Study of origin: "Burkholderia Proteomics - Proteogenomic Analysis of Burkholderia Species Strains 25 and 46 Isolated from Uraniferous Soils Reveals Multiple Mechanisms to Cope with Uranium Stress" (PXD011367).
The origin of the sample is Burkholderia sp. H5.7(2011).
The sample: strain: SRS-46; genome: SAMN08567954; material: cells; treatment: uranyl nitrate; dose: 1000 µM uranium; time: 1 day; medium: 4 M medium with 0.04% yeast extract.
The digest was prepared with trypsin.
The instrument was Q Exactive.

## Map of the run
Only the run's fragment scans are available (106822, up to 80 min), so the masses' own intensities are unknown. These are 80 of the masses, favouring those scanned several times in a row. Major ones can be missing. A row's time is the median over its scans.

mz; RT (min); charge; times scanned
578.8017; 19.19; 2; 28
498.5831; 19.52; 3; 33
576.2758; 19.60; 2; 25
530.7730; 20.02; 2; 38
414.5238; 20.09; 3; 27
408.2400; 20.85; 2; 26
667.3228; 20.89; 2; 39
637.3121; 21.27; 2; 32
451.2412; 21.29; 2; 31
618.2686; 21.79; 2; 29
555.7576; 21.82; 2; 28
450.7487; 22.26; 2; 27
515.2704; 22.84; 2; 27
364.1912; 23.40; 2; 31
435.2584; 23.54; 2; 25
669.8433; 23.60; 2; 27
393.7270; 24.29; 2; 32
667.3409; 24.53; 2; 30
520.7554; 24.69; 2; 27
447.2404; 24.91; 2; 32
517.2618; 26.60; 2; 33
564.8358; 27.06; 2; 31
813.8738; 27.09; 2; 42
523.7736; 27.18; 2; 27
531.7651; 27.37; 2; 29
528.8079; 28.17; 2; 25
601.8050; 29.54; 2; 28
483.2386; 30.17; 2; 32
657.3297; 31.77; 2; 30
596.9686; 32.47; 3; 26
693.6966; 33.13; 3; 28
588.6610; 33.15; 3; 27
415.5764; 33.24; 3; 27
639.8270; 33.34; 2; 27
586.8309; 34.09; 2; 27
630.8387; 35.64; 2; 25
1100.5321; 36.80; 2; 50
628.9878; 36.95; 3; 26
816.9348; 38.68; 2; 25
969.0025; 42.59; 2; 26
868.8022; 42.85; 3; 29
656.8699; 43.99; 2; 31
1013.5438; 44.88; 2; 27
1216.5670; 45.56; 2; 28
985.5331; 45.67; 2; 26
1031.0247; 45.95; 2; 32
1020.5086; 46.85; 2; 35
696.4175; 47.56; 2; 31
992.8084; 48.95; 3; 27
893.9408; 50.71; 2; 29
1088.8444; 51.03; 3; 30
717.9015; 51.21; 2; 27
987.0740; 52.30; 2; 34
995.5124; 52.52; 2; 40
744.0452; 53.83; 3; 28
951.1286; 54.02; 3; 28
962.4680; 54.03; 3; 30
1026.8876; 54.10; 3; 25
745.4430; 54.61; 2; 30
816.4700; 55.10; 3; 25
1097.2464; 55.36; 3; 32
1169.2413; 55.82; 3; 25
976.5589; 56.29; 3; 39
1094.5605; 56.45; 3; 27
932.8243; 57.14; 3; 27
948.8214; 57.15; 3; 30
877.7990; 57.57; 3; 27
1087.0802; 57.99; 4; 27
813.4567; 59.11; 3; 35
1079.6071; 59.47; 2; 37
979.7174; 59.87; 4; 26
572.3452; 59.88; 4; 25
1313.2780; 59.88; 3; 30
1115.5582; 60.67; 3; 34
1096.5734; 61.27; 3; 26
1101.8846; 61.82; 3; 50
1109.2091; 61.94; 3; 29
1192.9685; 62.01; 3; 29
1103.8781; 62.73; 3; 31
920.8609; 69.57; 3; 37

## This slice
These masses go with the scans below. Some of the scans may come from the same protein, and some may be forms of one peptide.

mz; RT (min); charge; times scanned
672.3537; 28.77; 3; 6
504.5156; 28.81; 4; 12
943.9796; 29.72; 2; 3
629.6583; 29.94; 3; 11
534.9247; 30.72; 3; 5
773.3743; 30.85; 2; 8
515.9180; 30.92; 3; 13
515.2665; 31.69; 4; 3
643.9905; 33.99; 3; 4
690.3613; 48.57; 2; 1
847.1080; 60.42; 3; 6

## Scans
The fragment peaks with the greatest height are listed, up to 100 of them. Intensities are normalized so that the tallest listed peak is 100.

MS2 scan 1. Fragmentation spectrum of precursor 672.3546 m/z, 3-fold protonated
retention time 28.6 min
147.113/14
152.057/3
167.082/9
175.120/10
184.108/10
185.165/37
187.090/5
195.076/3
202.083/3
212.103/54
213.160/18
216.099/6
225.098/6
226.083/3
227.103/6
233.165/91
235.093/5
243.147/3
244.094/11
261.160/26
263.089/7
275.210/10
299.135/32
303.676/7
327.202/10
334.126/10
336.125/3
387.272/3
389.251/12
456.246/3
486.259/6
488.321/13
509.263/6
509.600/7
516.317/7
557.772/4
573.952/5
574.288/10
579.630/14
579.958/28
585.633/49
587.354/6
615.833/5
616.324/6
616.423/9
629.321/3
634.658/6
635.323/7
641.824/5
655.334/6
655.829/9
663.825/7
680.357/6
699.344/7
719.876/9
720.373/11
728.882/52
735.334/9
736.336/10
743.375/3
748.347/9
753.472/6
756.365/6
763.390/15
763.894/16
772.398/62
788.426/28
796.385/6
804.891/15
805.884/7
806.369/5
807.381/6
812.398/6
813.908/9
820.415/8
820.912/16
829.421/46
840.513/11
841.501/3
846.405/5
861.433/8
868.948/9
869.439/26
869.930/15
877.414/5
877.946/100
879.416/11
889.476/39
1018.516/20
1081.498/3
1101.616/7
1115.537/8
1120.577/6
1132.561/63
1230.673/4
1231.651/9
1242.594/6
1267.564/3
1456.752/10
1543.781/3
Interpreted peaks: 147.113 -> y1; 184.108 -> PN-CO internal; 202.083 -> NS internal; 212.103 -> PN internal; 216.099 -> EN-CO internal; 225.098 -> SH internal; 226.083 -> EN-H2O internal; 227.103 -> PE internal; 233.165 -> a2; 243.147 -> b2-H2O; 244.094 -> EN internal; 261.160 -> b2; 275.210 -> y2; 299.135 -> PNS internal; 389.251 -> y3; 488.321 -> y4; 585.633 -> y15(3+); 615.833 -> y10(2+); 616.423 -> y5; 634.658 -> y16(3+); 680.357 -> y11(2+); 719.876 -> y12-H2O(2+); 720.373 -> y12-NH3(2+); 728.882 -> y12(2+); 753.472 -> y6; 763.390 -> y13-H2O(2+); 763.894 -> y13-NH3(2+); 772.398 -> y13(2+); 804.891 -> b14-H2O(2+); 813.908 -> b14(2+); 820.415 -> y14-H2O(2+); 820.912 -> y14-NH3(2+); 829.421 -> y14(2+); 840.513 -> y7; 868.948 -> y15-H2O(2+); 869.439 -> y15-NH3(2+); 877.946 -> y15(2+); 1101.616 -> y9; 1230.673 -> y10; 1456.752 -> y12; 1543.781 -> y13
Top candidate: IFPNSPEENFSHKVNKK
Match confidence: 99%
From: Large ribosomal subunit protein uL4 (rplD, A0A095FSX4, Burkholderia cepacia)

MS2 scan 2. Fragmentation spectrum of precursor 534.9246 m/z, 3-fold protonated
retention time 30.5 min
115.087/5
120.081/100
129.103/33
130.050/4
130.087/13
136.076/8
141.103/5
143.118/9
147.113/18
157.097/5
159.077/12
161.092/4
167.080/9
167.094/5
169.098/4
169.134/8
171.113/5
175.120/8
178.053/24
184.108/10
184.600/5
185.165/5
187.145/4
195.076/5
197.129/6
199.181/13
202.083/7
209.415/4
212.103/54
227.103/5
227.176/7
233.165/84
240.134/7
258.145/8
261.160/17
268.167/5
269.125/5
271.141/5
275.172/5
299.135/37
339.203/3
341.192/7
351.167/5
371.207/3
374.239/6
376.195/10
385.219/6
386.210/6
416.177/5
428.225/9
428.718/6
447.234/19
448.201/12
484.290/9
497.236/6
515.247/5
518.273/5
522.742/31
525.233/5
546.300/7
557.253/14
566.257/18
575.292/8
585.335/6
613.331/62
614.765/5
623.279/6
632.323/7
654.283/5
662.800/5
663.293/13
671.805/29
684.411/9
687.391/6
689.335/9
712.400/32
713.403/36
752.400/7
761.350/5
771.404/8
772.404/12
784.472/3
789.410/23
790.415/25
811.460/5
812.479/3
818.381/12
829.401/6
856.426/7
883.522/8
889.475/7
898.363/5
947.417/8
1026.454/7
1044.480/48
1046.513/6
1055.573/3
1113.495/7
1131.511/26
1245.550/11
Against scan 1, the neutral mass is about 412.29 Da lighter. Recurring here: scan 1's b2 and y1. Shifted by that mass, divided by the ion's charge: scan 1's y7 to 428.225 (y3 here), y9 to 689.335 (y5 here), y10 to 818.381 (y6 here), y12 to 1044.480 (y8 here), y12(2+) to 522.742 (y8(2+) here).
Interpreted peaks: 120.081 -> immonium F; 129.103 -> y1-H2O; 130.087 -> y1-NH3; 147.113 -> y1; 233.165 -> a2; 261.160 -> b2; 299.135 -> PNS internal; 341.192 -> y2; 428.225 -> y3; 522.742 -> y8(2+); 525.233 -> PNSPE internal; 557.253 -> y9-H2O(2+); 566.257 -> y9(2+); 575.292 -> y4; 614.765 -> y10-NH3(2+); 623.279 -> y10(2+); 662.800 -> y11-H2O(2+); 663.293 -> y11-NH3(2+); 671.805 -> y11(2+); 689.335 -> y5; 818.381 -> y6; 947.417 -> y7; 1044.480 -> y8; 1113.495 -> y9-H2O; 1131.511 -> y9; 1245.550 -> y10
Top candidate: IFPNSPEENFSH[+57.0215]K
Match confidence: 75%
From: Large ribosomal subunit protein uL4 (rplD, A0A095FSX4, Burkholderia cepacia), if the peptide is right

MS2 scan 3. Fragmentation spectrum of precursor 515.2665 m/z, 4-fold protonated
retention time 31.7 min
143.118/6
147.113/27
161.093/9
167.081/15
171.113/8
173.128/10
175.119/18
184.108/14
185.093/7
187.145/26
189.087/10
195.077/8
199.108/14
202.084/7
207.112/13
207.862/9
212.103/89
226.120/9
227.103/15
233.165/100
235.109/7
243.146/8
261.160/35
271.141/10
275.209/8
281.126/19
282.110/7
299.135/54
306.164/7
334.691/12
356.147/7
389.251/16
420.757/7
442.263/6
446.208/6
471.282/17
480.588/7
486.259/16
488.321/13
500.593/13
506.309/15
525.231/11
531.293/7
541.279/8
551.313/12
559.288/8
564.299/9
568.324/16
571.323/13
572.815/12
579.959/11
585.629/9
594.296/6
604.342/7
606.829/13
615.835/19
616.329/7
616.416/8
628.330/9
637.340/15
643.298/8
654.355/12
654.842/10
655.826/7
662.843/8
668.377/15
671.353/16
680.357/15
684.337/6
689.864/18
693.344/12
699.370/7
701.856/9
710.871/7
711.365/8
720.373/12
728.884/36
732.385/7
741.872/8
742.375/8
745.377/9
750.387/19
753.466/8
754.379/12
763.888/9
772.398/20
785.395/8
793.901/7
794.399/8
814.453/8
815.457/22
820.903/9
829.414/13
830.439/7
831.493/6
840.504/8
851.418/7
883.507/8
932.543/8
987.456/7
Interpreted peaks: no assignments
Top candidate: no reliable match

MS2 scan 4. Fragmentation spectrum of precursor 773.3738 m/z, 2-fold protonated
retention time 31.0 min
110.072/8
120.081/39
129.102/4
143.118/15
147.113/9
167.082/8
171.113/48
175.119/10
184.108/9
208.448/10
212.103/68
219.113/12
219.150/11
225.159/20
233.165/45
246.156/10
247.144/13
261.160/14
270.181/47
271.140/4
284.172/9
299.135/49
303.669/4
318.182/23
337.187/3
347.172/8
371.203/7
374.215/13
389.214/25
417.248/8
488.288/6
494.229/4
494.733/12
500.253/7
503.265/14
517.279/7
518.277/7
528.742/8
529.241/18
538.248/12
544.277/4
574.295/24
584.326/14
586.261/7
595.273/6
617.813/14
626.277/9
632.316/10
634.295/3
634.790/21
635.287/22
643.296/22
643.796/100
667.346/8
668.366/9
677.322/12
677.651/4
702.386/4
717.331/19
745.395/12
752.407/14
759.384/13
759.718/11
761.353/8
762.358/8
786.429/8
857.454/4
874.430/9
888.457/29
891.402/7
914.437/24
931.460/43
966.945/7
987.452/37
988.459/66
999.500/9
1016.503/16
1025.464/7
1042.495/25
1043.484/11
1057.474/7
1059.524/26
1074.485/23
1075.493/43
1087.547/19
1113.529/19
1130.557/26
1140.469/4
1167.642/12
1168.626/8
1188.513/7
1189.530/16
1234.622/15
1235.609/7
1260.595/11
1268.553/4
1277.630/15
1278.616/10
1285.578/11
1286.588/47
Against scan 1, this peptide measures about 469.31 Da lighter. The peaks in common include that scan's b2 and y1. Shifted by that mass, divided by the ion's charge: that scan's y7 to 371.203 (y3 here), y9 to 632.316 (y5 here), y10 to 761.353 (y6 here), y12 to 987.452 (y8 here), y12(2+) to 494.229 (y8(2+) here).
Interpreted peaks: 110.072 -> immonium H; 120.081 -> immonium F; 129.102 -> y1-H2O; 147.113 -> y1; 233.165 -> a2; 261.160 -> b2; 284.172 -> y2; 299.135 -> PNS internal; 371.203 -> y3; 494.229 -> y8(2+); 500.253 -> y4-H2O; 518.277 -> y4; 528.742 -> y9-H2O(2+); 529.241 -> y9-NH3(2+); 586.261 -> y10-NH3(2+); 632.316 -> y5; 634.295 -> y11-H2O(2+); 634.790 -> y11-NH3(2+); 635.287 -> y11-NH3(2+) isotope; 643.296 -> y11(2+); 761.353 -> y6; 914.437 -> b8; 987.452 -> y8; 1057.474 -> y9-NH3; 1074.485 -> y9; 1188.513 -> y10; 1268.553 -> y11-NH3; 1285.578 -> y11
Top candidate: IFPNSPEENFSHK
Match confidence: 99%
From: Large ribosomal subunit protein uL4 (rplD, A0A095FSX4, Burkholderia cepacia)

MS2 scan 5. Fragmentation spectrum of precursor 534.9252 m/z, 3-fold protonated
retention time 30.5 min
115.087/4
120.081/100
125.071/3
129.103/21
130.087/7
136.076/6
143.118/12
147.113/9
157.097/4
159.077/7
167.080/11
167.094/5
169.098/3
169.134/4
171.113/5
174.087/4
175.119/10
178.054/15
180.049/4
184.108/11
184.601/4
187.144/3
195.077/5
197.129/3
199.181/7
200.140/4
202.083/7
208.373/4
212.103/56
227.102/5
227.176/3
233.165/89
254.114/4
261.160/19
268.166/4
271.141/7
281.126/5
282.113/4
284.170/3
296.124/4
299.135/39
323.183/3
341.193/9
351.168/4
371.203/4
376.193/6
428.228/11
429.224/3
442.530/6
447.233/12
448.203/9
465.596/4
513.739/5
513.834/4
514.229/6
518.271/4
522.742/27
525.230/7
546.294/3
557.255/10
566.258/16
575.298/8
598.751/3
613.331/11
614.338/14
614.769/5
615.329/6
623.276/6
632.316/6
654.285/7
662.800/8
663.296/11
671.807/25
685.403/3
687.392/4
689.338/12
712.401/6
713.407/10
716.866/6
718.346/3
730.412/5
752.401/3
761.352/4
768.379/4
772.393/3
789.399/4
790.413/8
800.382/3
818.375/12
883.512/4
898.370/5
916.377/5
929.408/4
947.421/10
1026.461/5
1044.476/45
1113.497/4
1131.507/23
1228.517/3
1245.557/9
Against scan 4, this peptide measures about 57.02 Da heavier. Recurring here: scan 4's b2 and y1. Moved by the same mass: that scan's y2 to 341.193, y3 to 428.228, y4 to 575.298, y5 to 689.338, y6 to 818.375.
Interpreted peaks: 120.081 -> immonium F; 129.103 -> y1-H2O; 130.087 -> y1-NH3; 147.113 -> y1; 174.087 -> NS-CO internal; 184.108 -> PN-CO internal; 202.083 -> NS internal; 212.103 -> PN internal; 227.102 -> PE internal; 233.165 -> a2; 261.160 -> b2; 281.126 -> PNS-H2O internal; 299.135 -> PNS internal; 323.183 -> y2-H2O; 341.193 -> y2; 428.228 -> y3; 448.203 -> y11(3+); 513.739 -> y8-H2O(2+); 514.229 -> y8-NH3(2+); 522.742 -> y8(2+); 525.230 -> PNSPE internal; 557.255 -> y9-H2O(2+); 566.258 -> y9(2+); 575.298 -> y4; 614.769 -> y10-NH3(2+); 623.276 -> y10(2+); 662.800 -> y11-H2O(2+); 663.296 -> y11-NH3(2+); 671.807 -> y11(2+); 689.338 -> y5; 818.375 -> y6; 929.408 -> y7-H2O; 947.421 -> y7; 1026.461 -> y8-H2O; 1044.476 -> y8; 1113.497 -> y9-H2O; 1131.507 -> y9; 1228.517 -> y10-NH3; 1245.557 -> y10
Top candidate: IFPNSPEENFSH[+57.0215]K
Match confidence: 75%
From: Large ribosomal subunit protein uL4 (rplD, A0A095FSX4, Burkholderia cepacia), if the peptide is right

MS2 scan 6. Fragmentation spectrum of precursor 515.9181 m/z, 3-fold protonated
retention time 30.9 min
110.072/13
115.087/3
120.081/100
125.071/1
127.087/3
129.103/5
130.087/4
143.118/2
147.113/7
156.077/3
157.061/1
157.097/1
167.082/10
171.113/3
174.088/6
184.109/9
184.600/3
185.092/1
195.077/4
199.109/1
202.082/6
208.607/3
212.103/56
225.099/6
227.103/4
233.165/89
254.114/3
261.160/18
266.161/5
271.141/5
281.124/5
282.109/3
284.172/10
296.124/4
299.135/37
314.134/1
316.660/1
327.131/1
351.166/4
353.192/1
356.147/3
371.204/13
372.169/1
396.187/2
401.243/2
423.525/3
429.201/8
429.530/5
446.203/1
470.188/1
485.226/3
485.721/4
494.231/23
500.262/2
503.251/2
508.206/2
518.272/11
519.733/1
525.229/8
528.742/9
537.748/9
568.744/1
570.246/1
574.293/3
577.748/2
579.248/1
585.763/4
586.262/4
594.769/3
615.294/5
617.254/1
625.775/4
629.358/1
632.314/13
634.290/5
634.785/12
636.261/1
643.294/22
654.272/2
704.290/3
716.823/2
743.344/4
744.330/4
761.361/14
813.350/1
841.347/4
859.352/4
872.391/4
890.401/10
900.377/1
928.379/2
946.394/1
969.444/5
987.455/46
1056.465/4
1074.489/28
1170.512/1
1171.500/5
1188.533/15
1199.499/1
The same neutral mass as scan 4, in a different charge state and at about the same time. The peaks in common include that scan's y4, y5, y6, y8, y8(2+), y9, y10 and y11(2+).
Interpreted peaks: 110.072 -> immonium H; 120.081 -> immonium F; 129.103 -> y1-H2O; 130.087 -> y1-NH3; 147.113 -> y1; 157.097 -> SP-CO internal; 167.082 -> SP-H2O internal; 174.088 -> NS-CO internal; 184.109 -> PN-CO internal; 185.092 -> SP internal; 199.109 -> PE-CO internal; 202.082 -> NS internal; 212.103 -> PN internal; 225.099 -> SH internal; 227.103 -> PE internal; 233.165 -> a2; 261.160 -> b2; 266.161 -> y2-H2O; 281.124 -> PNS-H2O internal; 284.172 -> y2; 296.124 -> SPE-H2O internal; 299.135 -> PNS internal; 314.134 -> SPE internal; 316.660 -> y5(2+); 353.192 -> y3-H2O; 356.147 -> PEE internal; 371.204 -> y3; 372.169 -> FSH internal; 396.187 -> PNSP internal; 429.201 -> y11(3+); 446.203 -> FPNS internal; 470.188 -> PEEN internal; 485.226 -> y8-H2O(2+); 485.721 -> y8-NH3(2+); 494.231 -> y8(2+); 500.262 -> y4-H2O; 518.272 -> y4; 525.229 -> PNSPE internal; 528.742 -> y9-H2O(2+); 537.748 -> y9(2+); 585.763 -> y10-H2O(2+); 586.262 -> y10-H2O(2+) isotope; 594.769 -> y10(2+); 615.294 -> y5-NH3; 617.254 -> PEENF internal; 632.314 -> y5; 634.290 -> y11-H2O(2+); 634.785 -> y11-NH3(2+); 643.294 -> y11(2+); 654.272 -> PNSPEE internal; 704.290 -> PEENFS internal; 716.823 -> y12(2+); 743.344 -> y6-H2O; 744.330 -> y6-NH3; 761.361 -> y6; 872.391 -> y7-H2O; 890.401 -> y7; 969.444 -> y8-H2O; 987.455 -> y8; 1074.489 -> y9; 1170.512 -> y10-H2O; 1171.500 -> y10-NH3; 1188.533 -> y10
Top candidate: IFPNSPEENFSHK
Match confidence: 99%
From: Large ribosomal subunit protein uL4 (rplD, A0A095FSX4, Burkholderia cepacia)

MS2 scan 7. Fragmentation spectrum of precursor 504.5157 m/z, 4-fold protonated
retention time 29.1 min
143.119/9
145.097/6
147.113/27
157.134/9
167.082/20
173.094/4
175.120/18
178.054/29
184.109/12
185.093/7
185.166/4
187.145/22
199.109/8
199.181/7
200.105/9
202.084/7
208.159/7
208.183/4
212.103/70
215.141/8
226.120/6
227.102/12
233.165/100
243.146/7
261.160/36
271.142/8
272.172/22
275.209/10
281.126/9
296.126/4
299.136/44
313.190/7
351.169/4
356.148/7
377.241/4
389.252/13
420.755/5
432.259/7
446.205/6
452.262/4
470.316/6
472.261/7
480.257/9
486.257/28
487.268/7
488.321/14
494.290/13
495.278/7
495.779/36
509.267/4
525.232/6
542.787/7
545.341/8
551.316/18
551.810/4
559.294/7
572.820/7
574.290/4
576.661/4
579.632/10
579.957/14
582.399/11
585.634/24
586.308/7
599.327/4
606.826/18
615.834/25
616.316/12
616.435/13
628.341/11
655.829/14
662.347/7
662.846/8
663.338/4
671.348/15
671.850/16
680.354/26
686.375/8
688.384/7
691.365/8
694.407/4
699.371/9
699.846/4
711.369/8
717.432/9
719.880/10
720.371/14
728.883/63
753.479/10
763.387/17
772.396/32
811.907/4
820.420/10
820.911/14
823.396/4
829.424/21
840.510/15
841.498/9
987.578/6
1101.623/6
Same neutral mass as scan 1, in a different charge state and at about the same time. Shared peaks include scan 1's y7, y9, y10(2+), y11(2+), y12(2+), y13(2+), y14(2+) and y15(3+).
Interpreted peaks: 147.113 -> y1; 167.082 -> SP-H2O internal; 184.109 -> PN-CO internal; 185.093 -> SP internal; 199.109 -> PE-CO internal; 202.084 -> NS internal; 212.103 -> PN internal; 227.102 -> PE internal; 233.165 -> a2; 243.146 -> b2-H2O; 261.160 -> b2; 275.209 -> y2; 281.126 -> PNS-H2O internal; 299.136 -> PNS internal; 356.148 -> PEE internal; 377.241 -> y6(2+); 389.252 -> y3; 420.755 -> y7(2+); 446.205 -> FPNS internal; 452.262 -> SHKV internal; 472.261 -> b4; 486.257 -> y12(3+); 488.321 -> y4; 494.290 -> y8(2+); 525.232 -> PNSPE internal; 551.316 -> y9(2+); 559.294 -> b5; 585.634 -> y15(3+); 606.826 -> y10-H2O(2+); 615.834 -> y10(2+); 671.348 -> y11-H2O(2+); 671.850 -> y11-NH3(2+); 680.354 -> y11(2+); 719.880 -> y12-H2O(2+); 720.371 -> y12-NH3(2+); 728.883 -> y12(2+); 753.479 -> y6; 763.387 -> y13-H2O(2+); 772.396 -> y13(2+); 820.420 -> y14-H2O(2+); 820.911 -> y14-NH3(2+); 829.424 -> y14(2+); 840.510 -> y7; 987.578 -> y8; 1101.623 -> y9
Top candidate: IFPNSPEENFSHKVNKK
Match confidence: 99%
From: Large ribosomal subunit protein uL4 (rplD, A0A095FSX4, Burkholderia cepacia)

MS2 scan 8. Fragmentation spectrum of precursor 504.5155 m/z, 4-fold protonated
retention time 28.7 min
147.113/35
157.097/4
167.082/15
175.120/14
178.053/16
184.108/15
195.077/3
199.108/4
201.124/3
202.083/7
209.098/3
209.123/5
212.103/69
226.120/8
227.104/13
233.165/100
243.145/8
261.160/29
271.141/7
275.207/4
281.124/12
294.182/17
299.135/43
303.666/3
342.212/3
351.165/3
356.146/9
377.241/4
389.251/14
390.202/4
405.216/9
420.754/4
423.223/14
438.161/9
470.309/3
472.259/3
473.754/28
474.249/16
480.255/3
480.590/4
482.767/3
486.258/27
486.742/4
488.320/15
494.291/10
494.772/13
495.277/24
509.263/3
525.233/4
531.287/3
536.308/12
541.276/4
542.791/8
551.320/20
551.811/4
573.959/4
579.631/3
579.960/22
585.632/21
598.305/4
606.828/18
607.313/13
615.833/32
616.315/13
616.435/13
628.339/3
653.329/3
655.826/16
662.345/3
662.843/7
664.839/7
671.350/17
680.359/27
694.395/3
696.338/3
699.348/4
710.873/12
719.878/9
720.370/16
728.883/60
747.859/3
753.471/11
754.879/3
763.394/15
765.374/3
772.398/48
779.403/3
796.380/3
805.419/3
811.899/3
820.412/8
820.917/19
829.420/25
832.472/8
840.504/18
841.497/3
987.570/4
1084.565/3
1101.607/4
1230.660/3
Same precursor as scan 7 and at about the same time. Recurring here: that scan's y9(2+), y10(2+), y11(2+), y12(2+), y12(3+), y13(2+), y14(2+) and y15(3+).
Interpreted peaks: 147.113 -> y1; 184.108 -> PN-CO internal; 199.108 -> PE-CO internal; 202.083 -> NS internal; 212.103 -> PN internal; 227.104 -> PE internal; 233.165 -> a2; 243.145 -> NK internal; 261.160 -> b2; 275.207 -> y2; 281.124 -> PNS-H2O internal; 299.135 -> PNS internal; 342.212 -> KVN internal; 356.146 -> PEE internal; 377.241 -> y6(2+); 389.251 -> y3; 420.754 -> y7(2+); 470.309 -> y4-H2O; 472.259 -> b4; 486.258 -> y12(3+); 488.320 -> y4; 494.291 -> y8(2+); 525.233 -> PNSPE internal; 541.276 -> b5-H2O; 551.320 -> y9(2+); 585.632 -> y15(3+); 606.828 -> y10-H2O(2+); 615.833 -> y10(2+); 671.350 -> y11-H2O(2+); 680.359 -> y11(2+); 719.878 -> y12-H2O(2+); 720.370 -> y12-NH3(2+); 728.883 -> y12(2+); 753.471 -> y6; 763.394 -> y13-H2O(2+); 772.398 -> y13(2+); 820.412 -> y14-H2O(2+); 829.420 -> y14(2+); 840.504 -> y7; 987.570 -> y8; 1101.607 -> y9; 1230.660 -> y10
Top candidate: IFPNSPEENFSHKVNKK
Match confidence: 99%
From: Large ribosomal subunit protein uL4 (rplD, A0A095FSX4, Burkholderia cepacia)

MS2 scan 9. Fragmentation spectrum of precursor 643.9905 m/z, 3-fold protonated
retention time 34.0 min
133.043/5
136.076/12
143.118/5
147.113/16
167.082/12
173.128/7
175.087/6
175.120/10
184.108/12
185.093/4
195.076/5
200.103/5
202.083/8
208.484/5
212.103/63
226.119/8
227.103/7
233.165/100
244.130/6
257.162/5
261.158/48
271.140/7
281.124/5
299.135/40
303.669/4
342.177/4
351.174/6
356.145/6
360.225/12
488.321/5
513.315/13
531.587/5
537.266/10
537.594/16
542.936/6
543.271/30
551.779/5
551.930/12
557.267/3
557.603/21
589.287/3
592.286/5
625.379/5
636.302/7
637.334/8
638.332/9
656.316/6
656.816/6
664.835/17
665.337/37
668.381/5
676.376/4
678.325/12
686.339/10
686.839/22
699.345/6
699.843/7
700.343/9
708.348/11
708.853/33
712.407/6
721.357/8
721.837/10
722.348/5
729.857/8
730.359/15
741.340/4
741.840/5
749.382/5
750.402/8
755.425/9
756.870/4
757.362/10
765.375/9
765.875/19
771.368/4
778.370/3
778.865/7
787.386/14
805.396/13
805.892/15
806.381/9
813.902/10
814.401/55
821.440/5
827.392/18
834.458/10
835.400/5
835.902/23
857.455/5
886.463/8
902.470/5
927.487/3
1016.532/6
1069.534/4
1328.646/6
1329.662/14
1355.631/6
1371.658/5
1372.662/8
Interpreted peaks: 147.113 -> y1; 244.130 -> y2-NH3; 261.158 -> y2; 360.225 -> y3; 488.321 -> y4; 542.936 -> y14(3+); 543.271 -> y9-NH3(2+); 551.779 -> y9(2+); 625.379 -> y5; 656.316 -> y11-NH3(2+); 656.816 -> y11-NH3(2+) isotope; 664.835 -> y11(2+); 699.345 -> b6; 699.843 -> y12-NH3(2+); 700.343 -> y12-NH3(2+) isotope; 708.348 -> y12(2+); 712.407 -> y6; 756.870 -> y13-NH3(2+); 765.375 -> y13(2+); 805.396 -> y14-NH3(2+); 805.892 -> y14-NH3(2+) isotope; 813.902 -> y14(2+); 835.400 -> b14(2+); 1328.646 -> y11
Top candidate: [+43.0058]-IFPNSPEENFSHKVNK
Match confidence: 60%
Close rivals: IFPNSPEENFSHK[+43.0058]VNK - 10%
Too few site-determining ions to place the modification firmly.
From: Large ribosomal subunit protein uL4 (rplD, A0A095FSX4, Burkholderia cepacia), if the peptide is right

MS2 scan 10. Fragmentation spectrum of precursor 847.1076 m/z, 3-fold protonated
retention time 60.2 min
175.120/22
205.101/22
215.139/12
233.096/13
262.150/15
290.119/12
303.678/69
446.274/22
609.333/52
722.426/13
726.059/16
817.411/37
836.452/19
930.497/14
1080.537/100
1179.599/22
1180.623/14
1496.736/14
Interpreted peaks: 175.120 -> y1; 205.101 -> a2; 215.139 -> IT internal; 233.096 -> b2; 262.150 -> y2; 290.119 -> b3; 446.274 -> y4; 609.333 -> y5; 722.426 -> y6; 817.411 -> b8; 836.452 -> y7; 930.497 -> b9; 1080.537 -> y9; 1179.599 -> y10; 1496.736 -> y13
Top candidate: TMGLDSVLIITDTVDENLYLASR
Match confidence: 99%
From: Large ribosomal subunit protein uL4 (rplD, A0A095FSX4, Burkholderia cepacia)

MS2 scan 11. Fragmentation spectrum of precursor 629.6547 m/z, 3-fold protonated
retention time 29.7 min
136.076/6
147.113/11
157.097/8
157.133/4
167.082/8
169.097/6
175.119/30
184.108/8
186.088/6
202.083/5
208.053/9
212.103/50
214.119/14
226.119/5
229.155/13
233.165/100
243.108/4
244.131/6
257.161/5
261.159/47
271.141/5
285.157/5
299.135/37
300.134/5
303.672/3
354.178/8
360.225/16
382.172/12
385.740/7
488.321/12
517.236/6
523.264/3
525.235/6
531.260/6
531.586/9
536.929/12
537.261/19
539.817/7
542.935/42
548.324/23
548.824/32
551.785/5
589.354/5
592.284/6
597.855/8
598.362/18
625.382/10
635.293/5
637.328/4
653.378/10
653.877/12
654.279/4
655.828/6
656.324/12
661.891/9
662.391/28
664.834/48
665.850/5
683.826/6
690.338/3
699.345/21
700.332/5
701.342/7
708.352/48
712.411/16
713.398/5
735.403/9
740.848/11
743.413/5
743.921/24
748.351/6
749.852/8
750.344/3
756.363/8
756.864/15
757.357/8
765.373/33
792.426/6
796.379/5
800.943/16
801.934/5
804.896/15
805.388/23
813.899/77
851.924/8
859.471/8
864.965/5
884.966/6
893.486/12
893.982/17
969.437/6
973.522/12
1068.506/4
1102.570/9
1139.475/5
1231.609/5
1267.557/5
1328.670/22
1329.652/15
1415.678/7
Relative to scan 8, this peptide measures about 128.09 Da lighter. Recurring here: scan 8's b2 and y1. Moved by the same mass: that scan's y4 to 360.225 (y3 here), y6 to 625.382 (y5 here), y7 to 712.411 (y6 here), y8 to 859.471 (y7 here), y9 to 973.522 (y8 here).
Interpreted peaks: 147.113 -> y1; 184.108 -> PN-CO internal; 202.083 -> NS internal; 212.103 -> PN internal; 214.119 -> VN internal; 233.165 -> a2; 244.131 -> y2-NH3; 261.159 -> b2; 299.135 -> PNS internal; 360.225 -> y3; 488.321 -> y4; 525.235 -> PNSPE internal; 542.935 -> y14(3+); 551.785 -> y9(2+); 625.382 -> y5; 655.828 -> y11-H2O(2+); 656.324 -> y11-NH3(2+); 664.834 -> y11(2+); 699.345 -> y12-H2O(2+); 708.352 -> y12(2+); 712.411 -> y6; 756.363 -> y13-H2O(2+); 756.864 -> y13-NH3(2+); 765.373 -> y13(2+); 804.896 -> b14-H2O(2+); 805.388 -> b14-NH3(2+); 813.899 -> b14(2+); 859.471 -> y7; 973.522 -> y8; 1102.570 -> y9; 1231.609 -> y10; 1328.670 -> y11; 1415.678 -> y12
Top candidate: IFPNSPEENFSHKVNK
Match confidence: 99%
From: Large ribosomal subunit protein uL4 (rplD, A0A095FSX4, Burkholderia cepacia)

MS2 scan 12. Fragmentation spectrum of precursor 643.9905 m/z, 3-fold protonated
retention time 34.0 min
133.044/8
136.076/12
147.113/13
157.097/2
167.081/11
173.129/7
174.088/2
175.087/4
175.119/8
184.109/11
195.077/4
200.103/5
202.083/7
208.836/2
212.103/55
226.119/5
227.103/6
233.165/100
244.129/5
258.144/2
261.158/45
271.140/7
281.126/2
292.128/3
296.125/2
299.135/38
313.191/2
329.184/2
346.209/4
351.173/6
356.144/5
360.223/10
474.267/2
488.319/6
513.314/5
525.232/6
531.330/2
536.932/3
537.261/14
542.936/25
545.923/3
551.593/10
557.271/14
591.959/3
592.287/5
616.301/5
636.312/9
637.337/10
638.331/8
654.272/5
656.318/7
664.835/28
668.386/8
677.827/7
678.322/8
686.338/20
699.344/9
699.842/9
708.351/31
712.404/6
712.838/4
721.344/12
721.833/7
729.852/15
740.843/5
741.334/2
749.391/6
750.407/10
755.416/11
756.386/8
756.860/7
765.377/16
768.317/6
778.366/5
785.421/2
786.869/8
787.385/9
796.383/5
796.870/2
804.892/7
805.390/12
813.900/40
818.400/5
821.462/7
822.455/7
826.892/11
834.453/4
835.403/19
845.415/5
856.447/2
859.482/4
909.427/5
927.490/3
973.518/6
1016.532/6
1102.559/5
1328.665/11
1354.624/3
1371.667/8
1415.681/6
Compared with scan 11, the neutral mass is about 43.01 Da heavier. The peaks in common include that scan's y8, y9, y11, y11(2+), y12, y12(2+), y13(2+) and y14(3+). Moved by the same mass, divided by the ion's charge: that scan's b14(2+) to 835.403.
Interpreted peaks: 147.113 -> y1; 157.097 -> b1; 244.129 -> y2-NH3; 261.158 -> y2; 281.126 -> PNS-H2O internal; 299.135 -> PNS internal; 313.191 -> y5(2+); 356.144 -> PEE internal; 360.223 -> y3; 488.319 -> y4; 525.232 -> PNSPE internal; 542.936 -> y14(3+); 591.959 -> y15(3+); 616.301 -> y10(2+); 654.272 -> PNSPEE internal; 656.318 -> y11-NH3(2+); 664.835 -> y11(2+); 699.344 -> b6; 699.842 -> y12-NH3(2+); 708.351 -> y12(2+); 712.404 -> y6; 721.833 -> b12(2+); 756.860 -> y13-NH3(2+); 765.377 -> y13(2+); 804.892 -> y14-H2O(2+); 805.390 -> y14-NH3(2+); 813.900 -> y14(2+); 826.892 -> b14-NH3(2+); 835.403 -> b14(2+); 859.482 -> y7; 973.518 -> y8; 1102.559 -> y9; 1328.665 -> y11; 1415.681 -> y12
Top candidate: [+43.0058]-IFPNSPEENFSHKVNK
Match confidence: 85%
From: Large ribosomal subunit protein uL4 (rplD, A0A095FSX4, Burkholderia cepacia)

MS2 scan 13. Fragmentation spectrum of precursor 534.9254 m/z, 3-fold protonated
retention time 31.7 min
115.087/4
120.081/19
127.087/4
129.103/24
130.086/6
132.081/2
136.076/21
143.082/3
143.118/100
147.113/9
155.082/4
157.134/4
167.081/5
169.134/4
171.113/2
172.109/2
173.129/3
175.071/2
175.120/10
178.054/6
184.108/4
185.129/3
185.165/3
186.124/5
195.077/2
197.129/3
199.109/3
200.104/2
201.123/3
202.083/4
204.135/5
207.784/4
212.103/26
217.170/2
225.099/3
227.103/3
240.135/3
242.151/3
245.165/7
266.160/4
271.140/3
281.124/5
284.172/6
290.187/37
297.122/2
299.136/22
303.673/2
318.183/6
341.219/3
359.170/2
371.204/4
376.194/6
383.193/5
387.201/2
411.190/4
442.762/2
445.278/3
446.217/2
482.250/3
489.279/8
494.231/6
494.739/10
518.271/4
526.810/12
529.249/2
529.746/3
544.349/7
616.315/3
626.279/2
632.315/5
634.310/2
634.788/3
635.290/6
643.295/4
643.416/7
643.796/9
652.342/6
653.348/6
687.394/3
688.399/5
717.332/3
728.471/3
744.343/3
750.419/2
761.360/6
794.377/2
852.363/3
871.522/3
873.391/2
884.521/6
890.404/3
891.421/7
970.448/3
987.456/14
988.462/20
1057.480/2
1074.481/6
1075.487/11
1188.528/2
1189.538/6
Against scan 4, this peptide measures about 57.02 Da heavier. Recurring here: scan 4's y4, y5, y6, y8, y8(2+), y9, y10 and y11(2+). Moved by the same mass: scan 4's b2 to 318.183.
Interpreted peaks: 120.081 -> immonium F; 129.103 -> y1-H2O; 130.086 -> y1-NH3; 143.118 -> a1; 147.113 -> y1; 171.113 -> b1; 266.160 -> y2-H2O; 281.124 -> PNS-H2O internal; 284.172 -> y2; 290.187 -> a2; 299.136 -> PNS internal; 318.183 -> b2; 359.170 -> FPN internal; 371.204 -> y3; 494.231 -> y8(2+); 518.271 -> y4; 529.249 -> p-NH3(3+); 616.315 -> b5; 632.315 -> y5; 634.788 -> y11-NH3(2+); 643.295 -> y11(2+); 761.360 -> y6; 890.404 -> y7; 987.456 -> y8; 1074.481 -> y9; 1188.528 -> y10
Top candidate: [+57.0215]-IFPNSPEENFSHK
Match confidence: 85%
From: Large ribosomal subunit protein uL4 (rplD, A0A095FSX4, Burkholderia cepacia)

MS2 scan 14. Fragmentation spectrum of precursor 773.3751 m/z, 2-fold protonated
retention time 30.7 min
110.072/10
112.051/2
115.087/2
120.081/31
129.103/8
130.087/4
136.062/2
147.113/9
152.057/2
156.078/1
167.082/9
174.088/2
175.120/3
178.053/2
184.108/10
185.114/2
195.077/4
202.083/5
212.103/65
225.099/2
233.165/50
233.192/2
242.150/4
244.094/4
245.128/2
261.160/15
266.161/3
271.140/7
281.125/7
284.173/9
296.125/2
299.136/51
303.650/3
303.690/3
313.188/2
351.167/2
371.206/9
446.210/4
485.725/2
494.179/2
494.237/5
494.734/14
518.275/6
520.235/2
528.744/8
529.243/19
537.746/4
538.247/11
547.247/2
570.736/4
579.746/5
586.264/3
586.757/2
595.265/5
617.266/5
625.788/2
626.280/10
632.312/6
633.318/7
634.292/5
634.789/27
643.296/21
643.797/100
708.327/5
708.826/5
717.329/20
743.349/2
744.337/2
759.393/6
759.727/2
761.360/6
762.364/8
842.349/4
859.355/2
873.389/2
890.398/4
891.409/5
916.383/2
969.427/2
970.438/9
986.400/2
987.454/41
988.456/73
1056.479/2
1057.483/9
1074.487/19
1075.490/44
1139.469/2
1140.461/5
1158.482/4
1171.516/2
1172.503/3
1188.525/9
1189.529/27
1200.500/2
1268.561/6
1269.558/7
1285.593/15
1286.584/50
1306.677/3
The same precursor as scan 4 and at about the same time. The peaks in common include scan 4's y5, y6, y8, y8(2+), y9, y10, y11 and y11(2+).
Interpreted peaks: 110.072 -> immonium H; 120.081 -> immonium F; 129.103 -> y1-H2O; 130.087 -> y1-NH3; 147.113 -> y1; 233.165 -> a2; 261.160 -> b2; 266.161 -> y2-H2O; 281.125 -> PNS-H2O internal; 284.173 -> y2; 299.136 -> PNS internal; 371.206 -> y3; 485.725 -> y8-NH3(2+); 494.237 -> y8(2+); 518.275 -> y4; 528.744 -> y9-H2O(2+); 529.243 -> y9-NH3(2+); 537.746 -> y9(2+); 586.264 -> y10-NH3(2+); 632.312 -> y5; 634.292 -> y11-H2O(2+); 634.789 -> y11-NH3(2+); 643.296 -> y11(2+); 708.327 -> y12-NH3(2+); 708.826 -> y12-NH3(2+) isotope; 743.349 -> y6-H2O; 744.337 -> y6-NH3; 761.360 -> y6; 873.389 -> y7-NH3; 890.398 -> y7; 969.427 -> y8-H2O; 970.438 -> y8-NH3; 987.454 -> y8; 1056.479 -> y9-H2O; 1074.487 -> y9; 1171.516 -> y10-NH3; 1188.525 -> y10; 1268.561 -> y11-NH3; 1269.558 -> y11-NH3 isotope; 1285.593 -> y11
Top candidate: IFPNSPEENFSHK
Match confidence: 99%
From: Large ribosomal subunit protein uL4 (rplD, A0A095FSX4, Burkholderia cepacia)

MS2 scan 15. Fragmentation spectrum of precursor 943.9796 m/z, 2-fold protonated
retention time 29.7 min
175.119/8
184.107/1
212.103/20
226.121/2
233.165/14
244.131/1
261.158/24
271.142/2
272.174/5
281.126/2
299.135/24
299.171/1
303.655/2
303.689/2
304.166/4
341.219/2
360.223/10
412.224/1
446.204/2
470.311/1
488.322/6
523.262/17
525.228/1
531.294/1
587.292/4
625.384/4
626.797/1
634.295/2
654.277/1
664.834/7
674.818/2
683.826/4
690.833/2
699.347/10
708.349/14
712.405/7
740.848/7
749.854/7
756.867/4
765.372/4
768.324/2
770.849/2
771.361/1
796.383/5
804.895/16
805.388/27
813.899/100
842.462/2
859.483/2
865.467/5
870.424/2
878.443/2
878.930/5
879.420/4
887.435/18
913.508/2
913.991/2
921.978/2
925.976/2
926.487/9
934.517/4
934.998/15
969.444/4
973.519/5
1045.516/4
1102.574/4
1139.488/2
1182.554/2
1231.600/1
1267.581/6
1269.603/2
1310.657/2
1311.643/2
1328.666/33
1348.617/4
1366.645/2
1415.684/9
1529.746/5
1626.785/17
The same neutral mass as scan 11, at another charge and at about the same time. The peaks in common include scan 11's y8, y9, y10, y11, y11(2+), y12, y12(2+) and y13(2+).
Interpreted peaks: 184.107 -> PN-CO internal; 212.103 -> PN internal; 233.165 -> a2; 244.131 -> y2-NH3; 261.158 -> b2; 281.126 -> PNS-H2O internal; 299.135 -> PNS internal; 360.223 -> y3; 446.204 -> FPNS internal; 470.311 -> y4-H2O; 488.322 -> y4; 525.228 -> PNSPE internal; 625.384 -> y5; 654.277 -> PNSPEE internal; 664.834 -> y11(2+); 699.347 -> y12-H2O(2+); 708.349 -> y12(2+); 712.405 -> y6; 756.867 -> y13-NH3(2+); 765.372 -> y13(2+); 804.895 -> b14-H2O(2+); 805.388 -> b14-NH3(2+); 813.899 -> b14(2+); 842.462 -> y7-NH3; 859.483 -> y7; 878.443 -> y15-H2O(2+); 878.930 -> y15-NH3(2+); 887.435 -> y15(2+); 973.519 -> y8; 1102.574 -> y9; 1231.600 -> y10; 1310.657 -> y11-H2O; 1311.643 -> y11-NH3; 1328.666 -> y11; 1415.684 -> y12; 1529.746 -> y13; 1626.785 -> b14
Top candidate: IFPNSPEENFSHKVNK
Match confidence: 99%
From: Large ribosomal subunit protein uL4 (rplD, A0A095FSX4, Burkholderia cepacia)

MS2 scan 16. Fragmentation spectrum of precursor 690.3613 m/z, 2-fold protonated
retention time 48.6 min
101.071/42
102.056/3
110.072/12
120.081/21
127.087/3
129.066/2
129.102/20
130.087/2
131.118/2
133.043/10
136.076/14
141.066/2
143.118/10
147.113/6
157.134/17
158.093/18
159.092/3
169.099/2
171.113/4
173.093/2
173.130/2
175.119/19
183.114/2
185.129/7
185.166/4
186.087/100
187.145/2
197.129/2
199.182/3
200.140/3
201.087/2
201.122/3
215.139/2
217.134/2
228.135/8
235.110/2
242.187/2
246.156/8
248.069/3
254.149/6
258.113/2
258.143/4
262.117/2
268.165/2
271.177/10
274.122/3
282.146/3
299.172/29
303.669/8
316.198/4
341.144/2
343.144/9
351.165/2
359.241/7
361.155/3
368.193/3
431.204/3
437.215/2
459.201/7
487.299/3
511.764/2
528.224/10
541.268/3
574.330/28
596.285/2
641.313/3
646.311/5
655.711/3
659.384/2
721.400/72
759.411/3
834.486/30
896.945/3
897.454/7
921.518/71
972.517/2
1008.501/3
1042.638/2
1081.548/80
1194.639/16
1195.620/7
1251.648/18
Interpreted peaks: 101.071 -> a1; 120.081 -> immonium F; 129.066 -> b1; 133.043 -> immonium C(cam); 143.118 -> GL-CO internal; 157.134 -> LA-CO internal; 158.093 -> a2; 171.113 -> GL internal; 173.130 -> SI-CO internal; 175.119 -> y1; 183.114 -> SI-H2O internal; 185.129 -> LA internal; 186.087 -> b2; 201.122 -> SI internal; 235.110 -> FS internal; 246.156 -> y2; 248.069 -> C[+57.0215]S internal; 271.177 -> a3; 274.122 -> LC[+57.0215] internal; 299.172 -> b3; 343.144 -> LC[+57.0215]S-H2O internal; 359.241 -> y3; 361.155 -> LC[+57.0215]S internal; 459.201 -> b4; 487.299 -> y4; 528.224 -> b5-H2O; 574.330 -> y5; 641.313 -> b6-H2O; 721.400 -> y6; 834.486 -> y7; 921.518 -> y8; 1081.548 -> y9; 1194.639 -> y10; 1251.648 -> y11
Top candidate: [+57.0215]-AGLC[+57.0215]SIFSQLAR
Match confidence: 85%
From: Large ribosomal subunit protein uL4 (rplD, A0A095FSX4, Burkholderia cepacia)

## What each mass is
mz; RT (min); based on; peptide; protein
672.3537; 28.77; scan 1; IFPNSPEENFSHKVNKK; rplD
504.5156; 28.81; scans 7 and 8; IFPNSPEENFSHKVNKK; rplD
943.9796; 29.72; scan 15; IFPNSPEENFSHKVNK; rplD
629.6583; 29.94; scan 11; IFPNSPEENFSHKVNK; rplD
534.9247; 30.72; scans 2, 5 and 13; [+57.0215]-IFPNSPEENFSHK; rplD
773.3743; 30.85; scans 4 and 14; IFPNSPEENFSHK; rplD
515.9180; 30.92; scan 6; IFPNSPEENFSHK; rplD
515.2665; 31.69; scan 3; unknown; -
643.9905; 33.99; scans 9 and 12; [+43.0058]-IFPNSPEENFSHKVNK; rplD
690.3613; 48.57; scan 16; [+57.0215]-AGLC[+57.0215]SIFSQLAR; rplD
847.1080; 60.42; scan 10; TMGLDSVLIITDTVDENLYLASR; rplD

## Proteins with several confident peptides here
- Scans 1, 4, 6, 7, 8, 10, 11, 12, 13, 14, 15 and 16: 5 peptides of Large ribosomal subunit protein uL4 (rplD, A0A095FSX4, Burkholderia cepacia). These scans cover residues 88-104, 108-119 and 145-167 of its 206 residues. Scans 2, 5 and 9 may belong here too.